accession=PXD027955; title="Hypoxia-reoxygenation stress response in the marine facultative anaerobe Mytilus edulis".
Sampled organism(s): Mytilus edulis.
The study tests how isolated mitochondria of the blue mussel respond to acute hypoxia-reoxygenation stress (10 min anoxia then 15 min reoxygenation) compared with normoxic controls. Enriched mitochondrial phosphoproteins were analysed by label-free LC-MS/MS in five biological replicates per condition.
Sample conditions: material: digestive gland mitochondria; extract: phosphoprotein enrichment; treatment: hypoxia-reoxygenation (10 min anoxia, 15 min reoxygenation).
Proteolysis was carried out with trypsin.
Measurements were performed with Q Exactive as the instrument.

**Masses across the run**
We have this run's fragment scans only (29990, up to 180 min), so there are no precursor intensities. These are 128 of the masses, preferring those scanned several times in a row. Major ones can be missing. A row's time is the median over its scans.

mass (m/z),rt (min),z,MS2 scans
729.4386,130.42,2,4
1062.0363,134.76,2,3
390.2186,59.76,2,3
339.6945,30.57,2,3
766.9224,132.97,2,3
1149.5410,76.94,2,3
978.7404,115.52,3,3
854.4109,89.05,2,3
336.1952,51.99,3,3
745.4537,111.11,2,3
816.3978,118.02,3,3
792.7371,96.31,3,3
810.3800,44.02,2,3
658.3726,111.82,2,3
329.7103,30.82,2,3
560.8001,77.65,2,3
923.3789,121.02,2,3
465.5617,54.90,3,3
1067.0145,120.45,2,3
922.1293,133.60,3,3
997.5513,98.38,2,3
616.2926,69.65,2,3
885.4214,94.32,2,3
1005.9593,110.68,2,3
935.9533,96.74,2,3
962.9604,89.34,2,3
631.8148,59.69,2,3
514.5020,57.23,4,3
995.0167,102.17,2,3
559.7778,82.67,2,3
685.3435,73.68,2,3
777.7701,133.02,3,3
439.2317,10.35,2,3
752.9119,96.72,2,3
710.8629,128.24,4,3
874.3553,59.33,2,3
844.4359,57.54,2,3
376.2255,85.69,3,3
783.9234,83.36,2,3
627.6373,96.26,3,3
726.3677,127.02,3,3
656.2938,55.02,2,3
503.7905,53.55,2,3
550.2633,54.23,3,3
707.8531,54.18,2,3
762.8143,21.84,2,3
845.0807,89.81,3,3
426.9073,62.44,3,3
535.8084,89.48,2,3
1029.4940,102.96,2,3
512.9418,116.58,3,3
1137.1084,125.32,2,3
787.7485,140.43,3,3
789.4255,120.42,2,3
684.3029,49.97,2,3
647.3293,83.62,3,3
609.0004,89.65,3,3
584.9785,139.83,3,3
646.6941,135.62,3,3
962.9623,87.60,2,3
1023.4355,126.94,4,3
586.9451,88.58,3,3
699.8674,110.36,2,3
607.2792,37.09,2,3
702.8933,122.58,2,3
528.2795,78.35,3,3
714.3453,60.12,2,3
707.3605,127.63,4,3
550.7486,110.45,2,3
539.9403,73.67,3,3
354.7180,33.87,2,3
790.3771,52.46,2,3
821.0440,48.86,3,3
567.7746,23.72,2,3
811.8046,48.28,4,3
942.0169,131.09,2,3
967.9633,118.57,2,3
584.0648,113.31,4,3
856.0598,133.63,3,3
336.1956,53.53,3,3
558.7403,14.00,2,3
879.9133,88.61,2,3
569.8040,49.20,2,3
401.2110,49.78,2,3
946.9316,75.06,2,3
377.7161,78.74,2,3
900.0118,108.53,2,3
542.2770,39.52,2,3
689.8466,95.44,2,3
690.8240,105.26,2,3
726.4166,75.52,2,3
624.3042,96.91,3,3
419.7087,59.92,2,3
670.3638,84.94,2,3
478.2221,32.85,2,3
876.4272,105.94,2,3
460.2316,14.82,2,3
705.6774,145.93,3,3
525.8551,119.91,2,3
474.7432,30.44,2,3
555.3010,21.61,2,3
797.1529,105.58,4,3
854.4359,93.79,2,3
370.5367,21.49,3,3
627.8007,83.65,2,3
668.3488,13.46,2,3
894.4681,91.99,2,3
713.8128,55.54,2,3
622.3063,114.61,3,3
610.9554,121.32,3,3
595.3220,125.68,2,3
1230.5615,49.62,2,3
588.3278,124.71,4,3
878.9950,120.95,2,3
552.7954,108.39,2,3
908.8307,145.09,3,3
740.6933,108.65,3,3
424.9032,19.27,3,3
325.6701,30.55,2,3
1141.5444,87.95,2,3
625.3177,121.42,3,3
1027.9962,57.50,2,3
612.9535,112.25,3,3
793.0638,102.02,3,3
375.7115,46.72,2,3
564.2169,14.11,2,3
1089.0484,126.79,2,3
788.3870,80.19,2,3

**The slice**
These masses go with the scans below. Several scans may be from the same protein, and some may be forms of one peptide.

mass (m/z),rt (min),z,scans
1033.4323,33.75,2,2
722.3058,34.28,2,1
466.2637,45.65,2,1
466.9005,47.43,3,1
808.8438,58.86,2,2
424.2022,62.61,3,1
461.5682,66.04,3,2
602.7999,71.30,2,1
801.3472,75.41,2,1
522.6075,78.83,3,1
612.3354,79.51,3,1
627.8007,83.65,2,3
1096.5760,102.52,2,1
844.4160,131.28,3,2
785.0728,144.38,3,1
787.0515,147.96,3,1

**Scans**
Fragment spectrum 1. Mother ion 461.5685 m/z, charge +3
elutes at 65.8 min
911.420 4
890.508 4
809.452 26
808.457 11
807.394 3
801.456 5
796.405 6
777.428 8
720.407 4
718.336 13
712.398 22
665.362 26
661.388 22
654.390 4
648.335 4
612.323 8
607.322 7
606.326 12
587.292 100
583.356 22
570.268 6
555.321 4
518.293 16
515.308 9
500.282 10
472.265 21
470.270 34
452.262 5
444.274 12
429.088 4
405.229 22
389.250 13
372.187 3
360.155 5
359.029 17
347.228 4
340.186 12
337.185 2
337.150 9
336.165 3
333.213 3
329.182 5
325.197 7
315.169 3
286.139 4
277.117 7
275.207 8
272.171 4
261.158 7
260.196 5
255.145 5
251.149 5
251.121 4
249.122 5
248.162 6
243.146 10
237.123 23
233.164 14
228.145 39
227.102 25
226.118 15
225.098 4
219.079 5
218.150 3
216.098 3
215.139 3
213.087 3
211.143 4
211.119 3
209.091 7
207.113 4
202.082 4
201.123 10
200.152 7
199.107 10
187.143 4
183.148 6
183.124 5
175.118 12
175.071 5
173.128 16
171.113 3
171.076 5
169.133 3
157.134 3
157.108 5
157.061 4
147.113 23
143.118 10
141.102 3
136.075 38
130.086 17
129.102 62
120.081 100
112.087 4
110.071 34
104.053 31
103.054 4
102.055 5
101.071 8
Suggested sequence: RAPFDMFENKK
ID confidence: very high, 99%
Identified fragments: 147.113 (y1); 275.207 (y2); 389.250 (y3); 518.293 (y4); 665.362 (y5); 796.405 (y6); 911.420 (y7); 228.145 (b2); 325.197 (b3); 472.265 (b4); 587.292 (b5); 718.336 (b6); 129.102 (y1-H2O); 130.086 (y1-NH3); 500.282 (y4-H2O); 648.335 (y5-NH3); 211.119 (b2-NH3); 570.268 (b5-NH3); 200.152 (a2); 444.274 (a4); 360.155 (internal PFD); 372.187 (internal ENK); 102.055 (E immonium); 104.053 (M immonium); 112.087 (R-NH3 immonium); 120.081 (F immonium)

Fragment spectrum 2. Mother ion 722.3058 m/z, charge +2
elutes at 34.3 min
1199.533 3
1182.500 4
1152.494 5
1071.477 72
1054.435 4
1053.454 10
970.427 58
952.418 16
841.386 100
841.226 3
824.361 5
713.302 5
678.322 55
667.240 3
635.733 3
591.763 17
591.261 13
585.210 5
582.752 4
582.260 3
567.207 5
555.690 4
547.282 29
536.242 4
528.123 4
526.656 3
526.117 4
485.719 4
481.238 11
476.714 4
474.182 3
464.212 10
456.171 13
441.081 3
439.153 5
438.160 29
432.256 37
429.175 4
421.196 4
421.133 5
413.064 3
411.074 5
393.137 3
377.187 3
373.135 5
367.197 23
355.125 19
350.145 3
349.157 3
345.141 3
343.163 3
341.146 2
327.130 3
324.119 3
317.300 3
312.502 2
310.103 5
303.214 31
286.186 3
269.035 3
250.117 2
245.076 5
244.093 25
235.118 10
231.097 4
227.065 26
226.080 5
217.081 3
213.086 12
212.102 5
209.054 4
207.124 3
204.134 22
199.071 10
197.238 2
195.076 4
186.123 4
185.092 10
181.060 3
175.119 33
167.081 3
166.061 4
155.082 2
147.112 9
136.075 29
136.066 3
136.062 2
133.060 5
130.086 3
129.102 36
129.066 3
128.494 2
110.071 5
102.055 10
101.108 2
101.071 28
Suggested sequence: EDQTEYMDEKR
ID confidence: very high, 99%
Identified fragments: 175.119 (y1); 303.214 (y2); 432.256 (y3); 547.282 (y4); 678.322 (y5); 841.386 (y6); 421.196 (y6 2+); 970.427 (y7); 485.719 (y7 2+); 1071.477 (y8); 536.242 (y8 2+); 1199.533 (y9); 245.076 (b2); 373.135 (b3); 474.182 (b4); 286.186 (y2-NH3); 824.361 (y6-NH3); 952.418 (y7-H2O); 476.714 (y7-H2O 2+); 1182.500 (y9-NH3); 591.261 (y9-H2O 2+); 591.763 (y9-NH3 2+); 227.065 (b2-H2O); 355.125 (b3-H2O); 456.171 (b4-H2O); 585.210 (b5-H2O); 102.055 (a1); 217.081 (a2); 345.141 (a3); 713.302 (precursor-H2O 2+); 213.086 (internal TE-H2O); 231.097 (internal TE); 244.093 (internal DQ); 101.071 (Q immonium); 101.108 (K immonium); 136.075 (Y immonium)

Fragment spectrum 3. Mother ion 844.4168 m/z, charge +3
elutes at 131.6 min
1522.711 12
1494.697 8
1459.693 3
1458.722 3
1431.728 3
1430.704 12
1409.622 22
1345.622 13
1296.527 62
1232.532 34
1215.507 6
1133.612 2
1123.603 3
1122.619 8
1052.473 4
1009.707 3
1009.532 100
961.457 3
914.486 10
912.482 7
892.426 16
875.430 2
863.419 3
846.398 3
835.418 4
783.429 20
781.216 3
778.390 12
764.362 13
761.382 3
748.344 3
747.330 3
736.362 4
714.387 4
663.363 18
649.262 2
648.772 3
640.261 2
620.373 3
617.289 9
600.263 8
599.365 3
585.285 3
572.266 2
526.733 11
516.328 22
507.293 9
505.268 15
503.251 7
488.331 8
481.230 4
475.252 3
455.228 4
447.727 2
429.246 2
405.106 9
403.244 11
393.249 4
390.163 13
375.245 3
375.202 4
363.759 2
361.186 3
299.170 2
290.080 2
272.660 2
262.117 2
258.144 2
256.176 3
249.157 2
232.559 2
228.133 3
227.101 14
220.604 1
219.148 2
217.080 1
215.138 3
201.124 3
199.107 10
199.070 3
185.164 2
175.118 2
Suggested sequence: RVFIM[+15.9949]DNC[+57.0215]EDLIPEYLNFVK
ID confidence: very high, 99%
Identified fragments: 393.249 (y3); 507.293 (y4); 620.373 (y5); 783.429 (y6); 912.482 (y7); 1009.532 (y8); 505.268 (y8 2+); 1122.619 (y9); 256.176 (b2); 403.244 (b3); 516.328 (b4); 663.363 (b5); 778.390 (b6); 892.426 (b7); 1052.473 (b8); 526.733 (b8 2+); 1296.527 (b10); 648.772 (b10 2+); 1409.622 (b11); 1522.711 (b12); 599.365 (b5-CH4SO); 714.387 (b6-CH4SO); 1232.532 (b10-CH4SO); 640.261 (b10-NH3 2+); 1345.622 (b11-CH4SO); 375.245 (a3); 488.331 (a4); 1494.697 (a12); 199.107 (internal PE-CO); 227.101 (internal PE); 228.133 (internal LN); 262.117 (internal NF); 290.080 (internal C[+57.0215]E); 361.186 (internal NFV); 375.202 (internal LNF); 390.163 (internal PEY); 405.106 (internal C[+57.0215]ED); 503.251 (internal IPEY); 617.289 (internal PEYLN); 764.362 (internal PEYLNF)

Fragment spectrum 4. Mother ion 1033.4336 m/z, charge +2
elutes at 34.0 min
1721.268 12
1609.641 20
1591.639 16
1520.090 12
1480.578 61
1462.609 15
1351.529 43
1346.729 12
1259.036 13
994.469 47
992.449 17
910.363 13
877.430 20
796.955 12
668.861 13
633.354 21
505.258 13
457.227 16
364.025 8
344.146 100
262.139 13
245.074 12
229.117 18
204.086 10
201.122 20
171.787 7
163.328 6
Suggested sequence: VEDLEEDDEDEDKDKDK
ID confidence: very high, 99%
Identified fragments: 262.139 (y2); 505.258 (y4); 633.354 (y5); 877.430 (y7); 992.449 (y8); 1351.529 (y11); 1480.578 (y12); 1609.641 (y13); 229.117 (b2); 344.146 (b3); 457.227 (b4); 1591.639 (y13-H2O); 910.363 (y15-H2O 2+); 201.122 (a2); 245.074 (internal ED)

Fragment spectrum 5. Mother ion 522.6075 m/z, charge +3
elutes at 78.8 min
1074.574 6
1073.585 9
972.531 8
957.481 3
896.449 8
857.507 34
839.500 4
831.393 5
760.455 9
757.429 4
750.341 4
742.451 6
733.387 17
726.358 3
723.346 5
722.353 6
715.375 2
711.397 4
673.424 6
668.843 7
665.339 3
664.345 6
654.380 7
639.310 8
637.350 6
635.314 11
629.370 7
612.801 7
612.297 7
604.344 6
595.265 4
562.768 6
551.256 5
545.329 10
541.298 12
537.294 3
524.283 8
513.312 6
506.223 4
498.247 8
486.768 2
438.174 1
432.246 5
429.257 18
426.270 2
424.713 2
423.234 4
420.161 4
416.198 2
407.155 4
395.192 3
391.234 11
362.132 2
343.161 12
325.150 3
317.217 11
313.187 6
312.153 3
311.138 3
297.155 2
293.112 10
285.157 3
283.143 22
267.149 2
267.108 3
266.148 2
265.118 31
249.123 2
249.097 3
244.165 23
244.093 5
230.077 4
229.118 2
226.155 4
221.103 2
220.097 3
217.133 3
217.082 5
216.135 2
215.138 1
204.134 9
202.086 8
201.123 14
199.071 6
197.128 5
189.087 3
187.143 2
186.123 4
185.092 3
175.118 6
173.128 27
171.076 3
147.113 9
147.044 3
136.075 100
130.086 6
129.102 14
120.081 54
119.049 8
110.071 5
Suggested sequence: YESLTDPSKLDLGK
ID confidence: very high, 99%
Identified fragments: 147.113 (y1); 204.134 (y2); 317.217 (y3); 432.246 (y4); 545.329 (y5); 673.424 (y6); 760.455 (y7); 857.507 (y8); 429.257 (y8 2+); 972.531 (y9); 486.768 (y9 2+); 1073.585 (y10); 537.294 (y10 2+); 637.350 (y12 2+); 293.112 (b2); 129.102 (y1-H2O); 130.086 (y1-NH3); 186.123 (y2-H2O); 742.451 (y7-H2O); 839.500 (y8-H2O); 362.132 (b3-H2O); 265.118 (a2); 313.187 (internal PSK); 426.270 (internal PSKL); 541.298 (internal PSKLD); 654.380 (internal PSKLDL); 136.075 (Y immonium)
Another precursor seems to contribute: EHNGLLLM[+15.9949]DTTFR/3 at m/z 521.59, with 175.118 (y1); 267.108 (b2); 423.234 (y3); 438.174 (b4); 524.283 (y4); 551.256 (b5); 639.310 (y5)

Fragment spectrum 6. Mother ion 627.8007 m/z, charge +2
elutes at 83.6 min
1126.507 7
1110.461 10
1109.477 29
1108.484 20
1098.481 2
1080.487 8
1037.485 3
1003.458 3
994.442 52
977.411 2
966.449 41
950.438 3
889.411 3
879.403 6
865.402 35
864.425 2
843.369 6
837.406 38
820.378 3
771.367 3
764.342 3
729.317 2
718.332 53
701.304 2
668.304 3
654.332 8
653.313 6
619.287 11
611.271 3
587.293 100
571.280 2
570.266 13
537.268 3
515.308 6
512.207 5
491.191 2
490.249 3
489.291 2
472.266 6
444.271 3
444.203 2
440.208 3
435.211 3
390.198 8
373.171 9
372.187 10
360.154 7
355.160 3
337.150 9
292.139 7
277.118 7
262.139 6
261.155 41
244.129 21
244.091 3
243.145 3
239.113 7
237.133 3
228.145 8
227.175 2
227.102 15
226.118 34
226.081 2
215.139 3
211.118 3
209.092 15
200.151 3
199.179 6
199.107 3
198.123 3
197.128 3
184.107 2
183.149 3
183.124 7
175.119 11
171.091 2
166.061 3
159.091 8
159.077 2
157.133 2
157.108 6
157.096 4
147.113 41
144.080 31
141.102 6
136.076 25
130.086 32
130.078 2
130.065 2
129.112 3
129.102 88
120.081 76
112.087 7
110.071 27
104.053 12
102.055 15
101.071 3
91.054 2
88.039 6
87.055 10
Against scan 1, this peptide measures about 128.10 Da lighter. Recurring here: that scan's b2, b4, b5, b6 and y1. Moved by the same mass: that scan's y3 to 261.155 (y2 here), y4 to 390.198 (y3 here), y5 to 537.268 (y4 here), y6 to 668.304 (y5 here).
Suggested sequence: RAPFDMFENK
ID confidence: very high, 99%
Identified fragments: 147.113 (y1); 261.155 (y2); 390.198 (y3); 537.268 (y4); 668.304 (y5); 1098.481 (y9); 228.145 (b2); 472.266 (b4); 587.293 (b5); 718.332 (b6); 865.402 (b7); 994.442 (b8); 1108.484 (b9); 129.102 (y1-H2O); 130.086 (y1-NH3); 243.145 (y2-H2O); 244.129 (y2-NH3); 372.187 (y3-H2O); 373.171 (y3-NH3); 1080.487 (y9-H2O); 211.118 (b2-NH3); 570.266 (b5-NH3); 701.304 (b6-NH3); 977.411 (b8-NH3); 129.112 (a1); 200.151 (a2); 444.271 (a4); 837.406 (a7); 966.449 (a8); 619.287 (precursor-NH3 2+); 226.081 (internal EN-H2O); 244.091 (internal EN); 277.118 (internal FE); 360.154 (internal PFD); 491.191 (internal PFDM); 87.055 (N immonium); 88.039 (D immonium); 102.055 (E immonium); 104.053 (M immonium); 112.087 (R-NH3 immonium); 120.081 (F immonium)

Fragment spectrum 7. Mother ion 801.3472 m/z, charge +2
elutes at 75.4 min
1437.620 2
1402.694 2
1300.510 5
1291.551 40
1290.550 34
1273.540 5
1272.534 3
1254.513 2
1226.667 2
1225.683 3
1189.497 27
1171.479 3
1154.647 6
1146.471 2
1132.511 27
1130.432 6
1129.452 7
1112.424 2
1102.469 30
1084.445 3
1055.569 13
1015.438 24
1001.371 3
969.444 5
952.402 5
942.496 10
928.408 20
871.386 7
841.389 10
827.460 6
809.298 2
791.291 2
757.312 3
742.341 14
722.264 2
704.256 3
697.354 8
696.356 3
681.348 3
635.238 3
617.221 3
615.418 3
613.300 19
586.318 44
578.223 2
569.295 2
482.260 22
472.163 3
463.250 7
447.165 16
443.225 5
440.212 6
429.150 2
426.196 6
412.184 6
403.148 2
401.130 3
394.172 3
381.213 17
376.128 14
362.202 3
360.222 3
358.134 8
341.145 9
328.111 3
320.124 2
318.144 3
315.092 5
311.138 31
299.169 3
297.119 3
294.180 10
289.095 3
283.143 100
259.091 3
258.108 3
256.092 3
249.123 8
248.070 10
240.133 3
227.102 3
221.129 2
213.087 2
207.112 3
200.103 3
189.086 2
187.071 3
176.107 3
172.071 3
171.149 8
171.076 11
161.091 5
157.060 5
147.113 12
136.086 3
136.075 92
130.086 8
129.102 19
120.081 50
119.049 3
Suggested sequence: YFTSSSGEEMTSFK isolated at M+1
ID confidence: very high, 99%
Identified fragments: 147.113 (y1); 294.180 (y2); 381.213 (y3); 482.260 (y4); 613.300 (y5); 742.341 (y6); 871.386 (y7); 928.408 (y8); 1015.438 (y9); 1102.469 (y10); 1189.497 (y11); 1290.550 (y12); 1437.620 (y13); 311.138 (b2); 412.184 (b3); 129.102 (y1-H2O); 130.086 (y1-NH3); 1272.534 (y12-H2O); 394.172 (b3-H2O); 283.143 (a2); 161.091 (internal TS-CO); 171.076 (internal TS-H2O); 187.071 (internal GE); 189.086 (internal TS); 221.129 (internal FT-CO); 249.123 (internal FT); 259.091 (internal EE); 320.124 (internal MTS); 403.148 (internal SGEE); 120.081 (F immonium); 136.075 (Y immonium); 1273.540 (y12-H2O isotope); 1291.551 (y12 isotope)

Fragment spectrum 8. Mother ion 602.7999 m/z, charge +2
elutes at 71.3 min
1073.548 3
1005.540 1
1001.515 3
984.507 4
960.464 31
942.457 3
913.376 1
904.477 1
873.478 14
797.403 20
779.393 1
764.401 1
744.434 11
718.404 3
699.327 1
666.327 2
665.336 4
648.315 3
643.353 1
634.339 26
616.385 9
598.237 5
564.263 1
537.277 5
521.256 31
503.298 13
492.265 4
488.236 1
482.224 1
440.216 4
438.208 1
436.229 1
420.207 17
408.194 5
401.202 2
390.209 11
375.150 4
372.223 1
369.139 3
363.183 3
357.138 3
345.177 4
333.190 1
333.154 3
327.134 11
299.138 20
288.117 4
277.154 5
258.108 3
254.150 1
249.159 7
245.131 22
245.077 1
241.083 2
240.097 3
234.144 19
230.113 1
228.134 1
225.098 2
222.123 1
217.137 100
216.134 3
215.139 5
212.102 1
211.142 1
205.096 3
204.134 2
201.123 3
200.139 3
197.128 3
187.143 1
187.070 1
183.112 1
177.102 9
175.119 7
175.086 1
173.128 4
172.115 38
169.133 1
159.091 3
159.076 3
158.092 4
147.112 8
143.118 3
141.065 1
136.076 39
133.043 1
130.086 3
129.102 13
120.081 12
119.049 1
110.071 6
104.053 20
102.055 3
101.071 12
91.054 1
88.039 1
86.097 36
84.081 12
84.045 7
Suggested sequence: MIYYITGESK
ID confidence: very high, 99%
Identified fragments: 147.112 (y1); 234.144 (y2); 363.183 (y3); 420.207 (y4); 521.256 (y5); 634.339 (y6); 797.403 (y7); 960.464 (y8); 1073.548 (y9); 537.277 (y9 2+); 245.131 (b2); 408.194 (b3); 129.102 (y1-H2O); 130.086 (y1-NH3); 216.134 (y2-H2O); 345.177 (y3-H2O); 779.393 (y7-H2O); 942.457 (y8-H2O); 666.327 (b5-H2O); 217.137 (a2); 141.065 (internal TG-H2O); 159.076 (internal TG); 187.070 (internal GE); 187.143 (internal IT-CO); 197.128 (internal IT-H2O); 215.139 (internal IT); 249.159 (internal IY-CO); 277.154 (internal IY); 288.117 (internal TGE); 299.138 (internal YY-CO); 327.134 (internal YY); 375.150 (internal TGES); 401.202 (internal ITGE); 440.216 (internal IYY); 84.045 (E-H2O immonium); 84.081 (K-NH3 immonium); 86.097 (L/I immonium); 102.055 (E immonium); 104.053 (M immonium); 136.076 (Y immonium)

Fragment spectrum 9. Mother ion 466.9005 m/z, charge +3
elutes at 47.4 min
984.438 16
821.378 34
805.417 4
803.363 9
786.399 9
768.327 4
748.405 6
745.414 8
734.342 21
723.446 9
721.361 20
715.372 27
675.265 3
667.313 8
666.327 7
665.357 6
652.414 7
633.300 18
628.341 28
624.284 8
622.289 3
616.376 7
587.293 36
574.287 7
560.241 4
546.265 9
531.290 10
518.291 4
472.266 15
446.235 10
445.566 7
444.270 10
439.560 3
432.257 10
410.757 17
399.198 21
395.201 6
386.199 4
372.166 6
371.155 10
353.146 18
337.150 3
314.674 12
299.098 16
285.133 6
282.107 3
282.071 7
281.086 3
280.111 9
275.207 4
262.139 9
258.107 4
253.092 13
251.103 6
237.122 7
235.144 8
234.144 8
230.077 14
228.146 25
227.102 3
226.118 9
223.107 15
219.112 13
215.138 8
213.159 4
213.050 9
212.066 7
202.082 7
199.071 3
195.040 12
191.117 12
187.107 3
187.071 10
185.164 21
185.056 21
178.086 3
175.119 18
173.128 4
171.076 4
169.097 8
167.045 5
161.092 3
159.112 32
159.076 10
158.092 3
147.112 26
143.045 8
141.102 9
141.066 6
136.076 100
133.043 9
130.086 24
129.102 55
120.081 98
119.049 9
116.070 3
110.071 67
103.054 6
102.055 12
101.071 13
Against scan 1, this peptide measures about 16.00 Da heavier. Recurring here: that scan's b2, b4, b5, y1, y2, y4 and y5.
Suggested sequence: RAPFDM[+15.9949]FENKK
ID confidence: very high, 99%
Identified fragments: 147.112 (y1); 275.207 (y2); 518.291 (y4); 665.357 (y5); 228.146 (b2); 472.266 (b4); 587.293 (b5); 129.102 (y1-H2O); 130.086 (y1-NH3); 444.270 (a4); 445.566 (precursor-CH4SO 3+); 102.055 (E immonium); 120.081 (F immonium)
Another precursor seems to contribute: DNSVYSTSFHDK/3 at m/z 467.21, with 230.077 (b2); 262.139 (y2); 399.198 (y3); 546.265 (y4); 633.300 (y5); 734.342 (y6); 821.378 (y7); 984.438 (y8)

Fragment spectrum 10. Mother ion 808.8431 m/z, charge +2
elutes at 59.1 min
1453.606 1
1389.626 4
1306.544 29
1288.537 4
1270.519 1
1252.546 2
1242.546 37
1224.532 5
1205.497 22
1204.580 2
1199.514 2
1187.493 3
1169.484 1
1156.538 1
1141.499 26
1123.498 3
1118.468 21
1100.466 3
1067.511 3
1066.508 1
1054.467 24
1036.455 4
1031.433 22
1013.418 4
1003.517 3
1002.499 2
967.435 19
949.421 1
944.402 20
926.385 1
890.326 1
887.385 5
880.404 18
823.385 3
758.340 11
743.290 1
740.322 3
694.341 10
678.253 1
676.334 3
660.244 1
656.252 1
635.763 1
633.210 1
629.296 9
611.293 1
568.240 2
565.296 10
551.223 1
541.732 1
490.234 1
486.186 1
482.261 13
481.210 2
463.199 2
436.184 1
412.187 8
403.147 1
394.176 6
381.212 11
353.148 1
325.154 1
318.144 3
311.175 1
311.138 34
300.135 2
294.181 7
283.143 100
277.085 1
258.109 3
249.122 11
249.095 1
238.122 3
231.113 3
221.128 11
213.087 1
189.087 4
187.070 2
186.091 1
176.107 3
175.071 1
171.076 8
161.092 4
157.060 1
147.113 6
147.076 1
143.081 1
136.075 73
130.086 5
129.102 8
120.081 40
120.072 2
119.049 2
Suggested sequence: YFTSSSGEEM[+15.9949]TSFK
ID confidence: very high, 99%
Identified fragments: 147.113 (y1); 294.181 (y2); 381.212 (y3); 482.261 (y4); 629.296 (y5); 758.340 (y6); 887.385 (y7); 944.402 (y8); 1031.433 (y9); 1118.468 (y10); 1205.497 (y11); 1306.544 (y12); 1453.606 (y13); 311.138 (b2); 412.187 (b3); 129.102 (y1-H2O); 130.086 (y1-NH3); 565.296 (y5-CH4SO); 694.341 (y6-CH4SO); 740.322 (y6-H2O); 823.385 (y7-CH4SO); 880.404 (y8-CH4SO); 926.385 (y8-H2O); 967.435 (y9-CH4SO); 1013.418 (y9-H2O); 1054.467 (y10-CH4SO); 551.223 (y10-NH3 2+); 1141.499 (y11-CH4SO); 1187.493 (y11-H2O); 1242.546 (y12-CH4SO); 1288.537 (y12-H2O); 394.176 (b3-H2O); 481.210 (b4-H2O); 568.240 (b5-H2O); 283.143 (a2); 147.076 (internal SS-CO); 157.060 (internal SS-H2O); 161.092 (internal TS-CO); 171.076 (internal TS-H2O); 175.071 (internal SS); 187.070 (internal GE); 189.087 (internal TS); 221.128 (internal FT-CO); 231.113 (internal FT-H2O); 249.122 (internal FT); 277.085 (internal EM[+15.9949]); 403.147 (internal SGEE); 120.081 (F immonium); 136.075 (Y immonium)

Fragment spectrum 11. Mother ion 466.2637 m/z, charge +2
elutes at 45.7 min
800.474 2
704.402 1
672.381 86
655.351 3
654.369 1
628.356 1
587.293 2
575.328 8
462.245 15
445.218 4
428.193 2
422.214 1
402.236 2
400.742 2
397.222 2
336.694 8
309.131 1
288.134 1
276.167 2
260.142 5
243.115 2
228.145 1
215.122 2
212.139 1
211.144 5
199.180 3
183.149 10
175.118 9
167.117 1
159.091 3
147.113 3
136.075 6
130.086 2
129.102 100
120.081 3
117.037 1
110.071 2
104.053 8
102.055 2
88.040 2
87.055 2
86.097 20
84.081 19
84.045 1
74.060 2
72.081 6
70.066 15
Suggested sequence: MKPIWTR
ID confidence: very high, 99%
Identified fragments: 175.118 (y1); 276.167 (y2); 462.245 (y3); 575.328 (y4); 672.381 (y5); 336.694 (y5 2+); 800.474 (y6); 400.742 (y6 2+); 260.142 (b2); 445.218 (y3-NH3); 654.369 (y5-H2O); 655.351 (y5-NH3); 243.115 (b2-NH3); 183.149 (internal PI-CO); 211.144 (internal PI); 288.134 (internal WT); 397.222 (internal PIW); 70.066 (P immonium); 74.060 (T immonium); 84.081 (K-NH3 immonium); 86.097 (L/I immonium); 104.053 (M immonium); 159.091 (W immonium)

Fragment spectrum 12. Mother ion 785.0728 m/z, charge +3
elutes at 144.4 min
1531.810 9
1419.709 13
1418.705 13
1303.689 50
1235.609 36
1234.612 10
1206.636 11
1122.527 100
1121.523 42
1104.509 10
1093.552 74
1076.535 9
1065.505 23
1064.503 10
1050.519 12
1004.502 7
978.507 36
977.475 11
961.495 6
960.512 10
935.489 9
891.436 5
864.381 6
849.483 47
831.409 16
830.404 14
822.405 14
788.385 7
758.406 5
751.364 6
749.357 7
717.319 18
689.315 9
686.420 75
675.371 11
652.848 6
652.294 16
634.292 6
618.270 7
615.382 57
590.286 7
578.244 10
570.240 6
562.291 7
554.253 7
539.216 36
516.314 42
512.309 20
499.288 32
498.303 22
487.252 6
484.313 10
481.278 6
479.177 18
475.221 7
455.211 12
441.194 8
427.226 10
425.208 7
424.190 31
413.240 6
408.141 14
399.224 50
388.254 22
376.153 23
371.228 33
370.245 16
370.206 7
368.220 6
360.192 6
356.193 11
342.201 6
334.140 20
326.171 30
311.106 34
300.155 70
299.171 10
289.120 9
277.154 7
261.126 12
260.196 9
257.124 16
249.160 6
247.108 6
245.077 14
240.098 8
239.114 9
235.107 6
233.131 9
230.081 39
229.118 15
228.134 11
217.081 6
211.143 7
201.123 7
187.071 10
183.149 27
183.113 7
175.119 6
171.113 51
Suggested sequence: GLEVIYM[+15.9949]IDPIDEYAVQQLK
ID confidence: very high, 99%
Identified fragments: 260.196 (y2); 388.254 (y3); 516.314 (y4); 615.382 (y5); 686.420 (y6); 849.483 (y7); 1093.552 (y9); 1206.636 (y10); 1303.689 (y11); 1418.705 (y12); 1531.810 (y13); 171.113 (b2); 300.155 (b3); 399.224 (b4); 512.309 (b5); 675.371 (b6); 822.405 (b7); 935.489 (b8); 1050.519 (b9); 370.245 (y3-H2O); 371.228 (y3-NH3); 498.303 (y4-H2O); 499.288 (y4-NH3); 960.512 (y8-H2O); 961.495 (y8-NH3); 1076.535 (y9-NH3); 831.409 (y14-NH3 2+); 758.406 (b7-CH4SO); 484.313 (a5); 183.149 (internal PI-CO); 201.123 (internal EV-CO); 211.143 (internal PI); 217.081 (internal DE-CO); 228.134 (internal VQ); 229.118 (internal EV); 233.131 (internal M[+15.9949]I-CO); 235.107 (internal YA); 245.077 (internal DE); 249.160 (internal IY-CO); 257.124 (internal QQ); 261.126 (internal M[+15.9949]I); 277.154 (internal IY); 299.171 (internal AVQ); 311.106 (internal YM[+15.9949]); 326.171 (internal IDP); 342.201 (internal LEV); 356.193 (internal VQQ); 370.206 (internal QQL); 376.153 (internal M[+15.9949]ID); 408.141 (internal DEY); 424.190 (internal IYM[+15.9949]); 427.226 (internal AVQQ); 441.194 (internal DPID); 455.211 (internal PIDE); 479.177 (internal DEYA); 539.216 (internal YM[+15.9949]ID); 689.315 (internal PIDEYA); 1419.709 (y12 isotope)
Another precursor seems to contribute: DAFLGSFLYEYSR/2 at m/z 784.37, with 175.119 (y1); 187.071 (b2); 334.140 (b3); 554.253 (y4); 717.319 (y5); 830.404 (y6); 977.475 (y7); 1064.503 (y8); 1121.523 (y9); 1234.612 (y10)

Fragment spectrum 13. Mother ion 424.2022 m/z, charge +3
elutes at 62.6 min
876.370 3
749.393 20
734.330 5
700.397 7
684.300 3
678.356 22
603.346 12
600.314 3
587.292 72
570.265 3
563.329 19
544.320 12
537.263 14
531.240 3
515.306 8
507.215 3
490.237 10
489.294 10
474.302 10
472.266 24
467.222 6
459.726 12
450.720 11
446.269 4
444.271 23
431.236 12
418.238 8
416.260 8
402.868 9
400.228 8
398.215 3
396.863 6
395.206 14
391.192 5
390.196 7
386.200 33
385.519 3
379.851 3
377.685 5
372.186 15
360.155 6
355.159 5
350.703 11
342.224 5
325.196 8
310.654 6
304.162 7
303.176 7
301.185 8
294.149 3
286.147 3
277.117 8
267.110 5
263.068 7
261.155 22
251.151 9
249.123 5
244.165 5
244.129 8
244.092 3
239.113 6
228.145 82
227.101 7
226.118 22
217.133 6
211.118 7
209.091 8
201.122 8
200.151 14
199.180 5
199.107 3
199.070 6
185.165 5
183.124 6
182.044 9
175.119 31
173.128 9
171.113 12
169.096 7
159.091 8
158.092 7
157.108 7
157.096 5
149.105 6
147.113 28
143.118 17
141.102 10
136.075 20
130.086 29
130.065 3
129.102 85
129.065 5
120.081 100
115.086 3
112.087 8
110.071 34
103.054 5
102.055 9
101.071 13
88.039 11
Compared with scan 6, the neutral mass is about 16.00 Da heavier. Recurring here: scan 6's b2, b4, b5, y1, y2, y3 and y4. Shifted by that mass: that scan's b6 to 734.330, y5 to 684.300.
Suggested sequence: RAPFDM[+15.9949]FENK
ID confidence: very high, 99%
Identified fragments: 147.113 (y1); 261.155 (y2); 390.196 (y3); 537.263 (y4); 684.300 (y5); 228.145 (b2); 325.196 (b3); 472.266 (b4); 587.292 (b5); 294.149 (b5 2+); 734.330 (b6); 129.102 (y1-H2O); 130.086 (y1-NH3); 244.129 (y2-NH3); 372.186 (y3-H2O); 211.118 (b2-NH3); 570.265 (b5-NH3); 200.151 (a2); 444.271 (a4); 402.868 (precursor-CH4SO 3+); 360.155 (internal PFD); 88.039 (D immonium); 102.055 (E immonium); 112.087 (R-NH3 immonium); 120.081 (F immonium)

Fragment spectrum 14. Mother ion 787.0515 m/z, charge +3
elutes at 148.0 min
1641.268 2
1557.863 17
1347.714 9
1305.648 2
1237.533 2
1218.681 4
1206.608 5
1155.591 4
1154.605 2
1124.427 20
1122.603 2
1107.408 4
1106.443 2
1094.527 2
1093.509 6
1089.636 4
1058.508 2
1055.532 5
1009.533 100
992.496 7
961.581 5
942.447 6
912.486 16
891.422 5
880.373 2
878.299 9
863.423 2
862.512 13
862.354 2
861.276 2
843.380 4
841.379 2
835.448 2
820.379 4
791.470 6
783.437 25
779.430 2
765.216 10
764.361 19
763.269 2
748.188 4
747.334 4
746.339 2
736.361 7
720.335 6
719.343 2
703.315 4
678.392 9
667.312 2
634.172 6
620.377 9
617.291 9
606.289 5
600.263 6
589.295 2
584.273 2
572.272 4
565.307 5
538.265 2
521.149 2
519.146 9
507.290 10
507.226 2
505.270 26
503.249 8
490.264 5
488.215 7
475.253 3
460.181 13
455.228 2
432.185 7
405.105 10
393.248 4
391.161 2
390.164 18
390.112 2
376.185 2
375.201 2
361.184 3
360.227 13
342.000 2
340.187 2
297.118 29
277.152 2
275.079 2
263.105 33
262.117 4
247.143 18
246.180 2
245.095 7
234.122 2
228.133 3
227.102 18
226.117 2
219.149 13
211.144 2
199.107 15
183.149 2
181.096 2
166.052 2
Compared with scan 3, this peptide measures about 172.10 Da lighter. Shared peaks include that scan's y3, y4, y5, y6, y7, y8 and y8 2+. Moved by the same mass: that scan's b6 to 606.289 (b5 here), b7 to 720.335 (b6 here), b8 to 880.373 (b7 here), b10 to 1124.427 (b9 here).
Suggested sequence: VFIMDNC[+57.0215]EDLIPEYLNFVK
ID confidence: very high, 99%
Identified fragments: 246.180 (y2); 393.248 (y3); 507.290 (y4); 620.377 (y5); 783.437 (y6); 912.486 (y7); 1009.533 (y8); 505.270 (y8 2+); 247.143 (b2); 360.227 (b3); 606.289 (b5); 720.335 (b6); 880.373 (b7); 1124.427 (b9); 490.264 (y4-NH3); 992.496 (y8-NH3); 1218.681 (y10-NH3); 703.315 (b6-NH3); 862.354 (b7-H2O); 1107.408 (b9-NH3); 219.149 (a2); 183.149 (internal IP-CO); 199.107 (internal PE-CO); 211.144 (internal IP); 227.102 (internal PE); 228.133 (internal LN); 234.122 (internal NF-CO); 262.117 (internal NF); 275.079 (internal NC[+57.0215]); 277.152 (internal YL); 340.187 (internal IPE); 361.184 (internal NFV); 375.201 (internal LNF); 390.164 (internal PEY); 405.105 (internal C[+57.0215]ED); 503.249 (internal IPEY); 507.226 (internal FIMD); 519.146 (internal DNC[+57.0215]E); 521.149 (internal MDNC[+57.0215]); 538.265 (internal YLNF); 617.291 (internal PEYLN); 764.361 (internal PEYLNF)
Another precursor seems to contribute: QGQYVPMPIEEQVAIIYAGVR/3 at m/z 787.74, with 565.307 (y5); 678.392 (y6); 791.470 (y7); 862.512 (y8); 961.581 (y9); 1089.636 (y10); 1347.714 (y12); 1557.863 (y14)

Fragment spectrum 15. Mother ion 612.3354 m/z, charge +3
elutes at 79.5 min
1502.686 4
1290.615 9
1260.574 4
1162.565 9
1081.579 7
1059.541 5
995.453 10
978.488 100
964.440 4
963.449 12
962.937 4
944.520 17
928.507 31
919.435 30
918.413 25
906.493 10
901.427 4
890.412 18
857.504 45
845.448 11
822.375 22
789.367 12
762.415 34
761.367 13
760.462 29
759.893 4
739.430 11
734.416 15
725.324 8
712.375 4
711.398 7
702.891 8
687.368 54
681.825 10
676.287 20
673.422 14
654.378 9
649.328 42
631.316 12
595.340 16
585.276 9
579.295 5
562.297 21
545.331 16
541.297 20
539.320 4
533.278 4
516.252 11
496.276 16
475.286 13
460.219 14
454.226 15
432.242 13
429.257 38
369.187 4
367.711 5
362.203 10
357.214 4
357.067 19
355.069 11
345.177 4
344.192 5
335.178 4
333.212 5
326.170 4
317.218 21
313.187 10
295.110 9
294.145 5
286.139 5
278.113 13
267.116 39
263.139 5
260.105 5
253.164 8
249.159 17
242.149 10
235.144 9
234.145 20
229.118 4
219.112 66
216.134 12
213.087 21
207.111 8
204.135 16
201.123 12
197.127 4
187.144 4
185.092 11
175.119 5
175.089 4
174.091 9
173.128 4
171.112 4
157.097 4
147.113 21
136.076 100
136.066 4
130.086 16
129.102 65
Against scan 5, the neutral mass is about 269.18 Da heavier. Shared peaks include that scan's y2, y3, y4, y5, y6, y7, y8 and y8 2+. Shifted by that mass: that scan's b2 to 562.297 (b4 here).
Suggested sequence: IRYESLTDPSKLDLGK
ID confidence: very high, 99%
Identified fragments: 147.113 (y1); 204.135 (y2); 317.218 (y3); 432.242 (y4); 545.331 (y5); 673.422 (y6); 760.462 (y7); 857.504 (y8); 429.257 (y8 2+); 562.297 (b4); 649.328 (b5); 762.415 (b6); 978.488 (b8); 1162.565 (b10); 759.893 (b13 2+); 129.102 (y1-H2O); 130.086 (y1-NH3); 253.164 (b2-NH3); 631.316 (b5-H2O); 845.448 (b7-H2O); 734.416 (a6); 286.139 (internal DLG); 313.187 (internal PSK); 357.214 (internal KLD); 541.297 (internal PSKLD); 654.378 (internal PSKLDL); 136.076 (Y immonium)

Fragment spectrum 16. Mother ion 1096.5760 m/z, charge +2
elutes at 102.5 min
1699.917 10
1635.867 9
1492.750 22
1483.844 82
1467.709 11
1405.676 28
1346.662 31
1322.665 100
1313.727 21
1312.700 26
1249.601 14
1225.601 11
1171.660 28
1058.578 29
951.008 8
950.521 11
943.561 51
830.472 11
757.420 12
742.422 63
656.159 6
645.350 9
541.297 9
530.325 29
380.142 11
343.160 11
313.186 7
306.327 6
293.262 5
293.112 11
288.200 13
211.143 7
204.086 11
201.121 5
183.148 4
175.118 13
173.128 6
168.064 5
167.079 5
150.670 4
Compared with scan 5, the neutral mass is about 626.34 Da heavier. The peaks in common include scan 5's b2. Shifted by that mass: scan 5's y2 to 830.472 (y7 here), y3 to 943.561 (y8 here), y4 to 1058.578 (y9 here), y5 to 1171.660 (y10 here), y8 to 1483.844 (y13 here).
Suggested sequence: YESLTDPSKLDLGKDLEIR
ID confidence: very high, 99%
Identified fragments: 175.118 (y1); 288.200 (y2); 530.325 (y4); 645.350 (y5); 830.472 (y7); 943.561 (y8); 1058.578 (y9); 1171.660 (y10); 1483.844 (y13); 742.422 (y13 2+); 1699.917 (y15); 950.521 (y17 2+); 293.112 (b2); 380.142 (b3); 1249.601 (b11); 173.128 (internal SL-CO); 201.121 (internal SL); 313.186 (internal PSK); 541.297 (internal PSKLD)

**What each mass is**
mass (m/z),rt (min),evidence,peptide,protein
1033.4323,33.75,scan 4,VEDLEEDDEDEDKDKDK,HSP90A (A0A8S3UNI6)
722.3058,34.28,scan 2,EDQTEYMDEKR,HSP90A (A0A8S3UNI6)
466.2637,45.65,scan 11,MKPIWTR,HSP90A (A0A8S3UNI6)
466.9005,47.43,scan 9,RAPFDM[+15.9949]FENKK,HSP90A (A0A8S3UNI6)
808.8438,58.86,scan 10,YFTSSSGEEM[+15.9949]TSFK,HSP90A (A0A8S3UNI6)
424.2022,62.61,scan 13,RAPFDM[+15.9949]FENK,HSP90A (A0A8S3UNI6)
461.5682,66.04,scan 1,RAPFDMFENKK,HSP90A (A0A8S3UNI6)
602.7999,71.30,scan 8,MIYYITGESK,HSP90A (A0A8S3UNI6)
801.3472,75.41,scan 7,YFTSSSGEEMTSFK isolated at M+1,HSP90A (A0A8S3UNI6)
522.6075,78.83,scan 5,YESLTDPSKLDLGK,HSP90A (A0A8S3UNI6)
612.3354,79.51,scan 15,IRYESLTDPSKLDLGK,HSP90A (A0A8S3UNI6)
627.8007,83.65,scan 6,RAPFDMFENK,HSP90A (A0A8S3UNI6)
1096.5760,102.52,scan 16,YESLTDPSKLDLGKDLEIR,HSP90A (A0A8S3UNI6)
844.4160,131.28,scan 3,RVFIM[+15.9949]DNC[+57.0215]EDLIPEYLNFVK,HSP90A (A0A8S3UNI6)
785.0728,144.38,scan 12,GLEVIYM[+15.9949]IDPIDEYAVQQLK,HSP90A (A0A8S3UNI6)
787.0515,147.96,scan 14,VFIMDNC[+57.0215]EDLIPEYLNFVK,HSP90A (A0A8S3UNI6)

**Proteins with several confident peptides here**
- Scans 1, 2, 3, 4, 5, 6, 7, 8, 9, 10, 11, 12, 13, 14, 15 and 16: 13 peptides of HSP90A (MEDL_57432, A0A8S3UNI6). These scans cover residues 312-332, 446-456, 507-523, 542-548, 595-605, 616-635, 714-727, 739-748 and 764-783 of its 979 residues.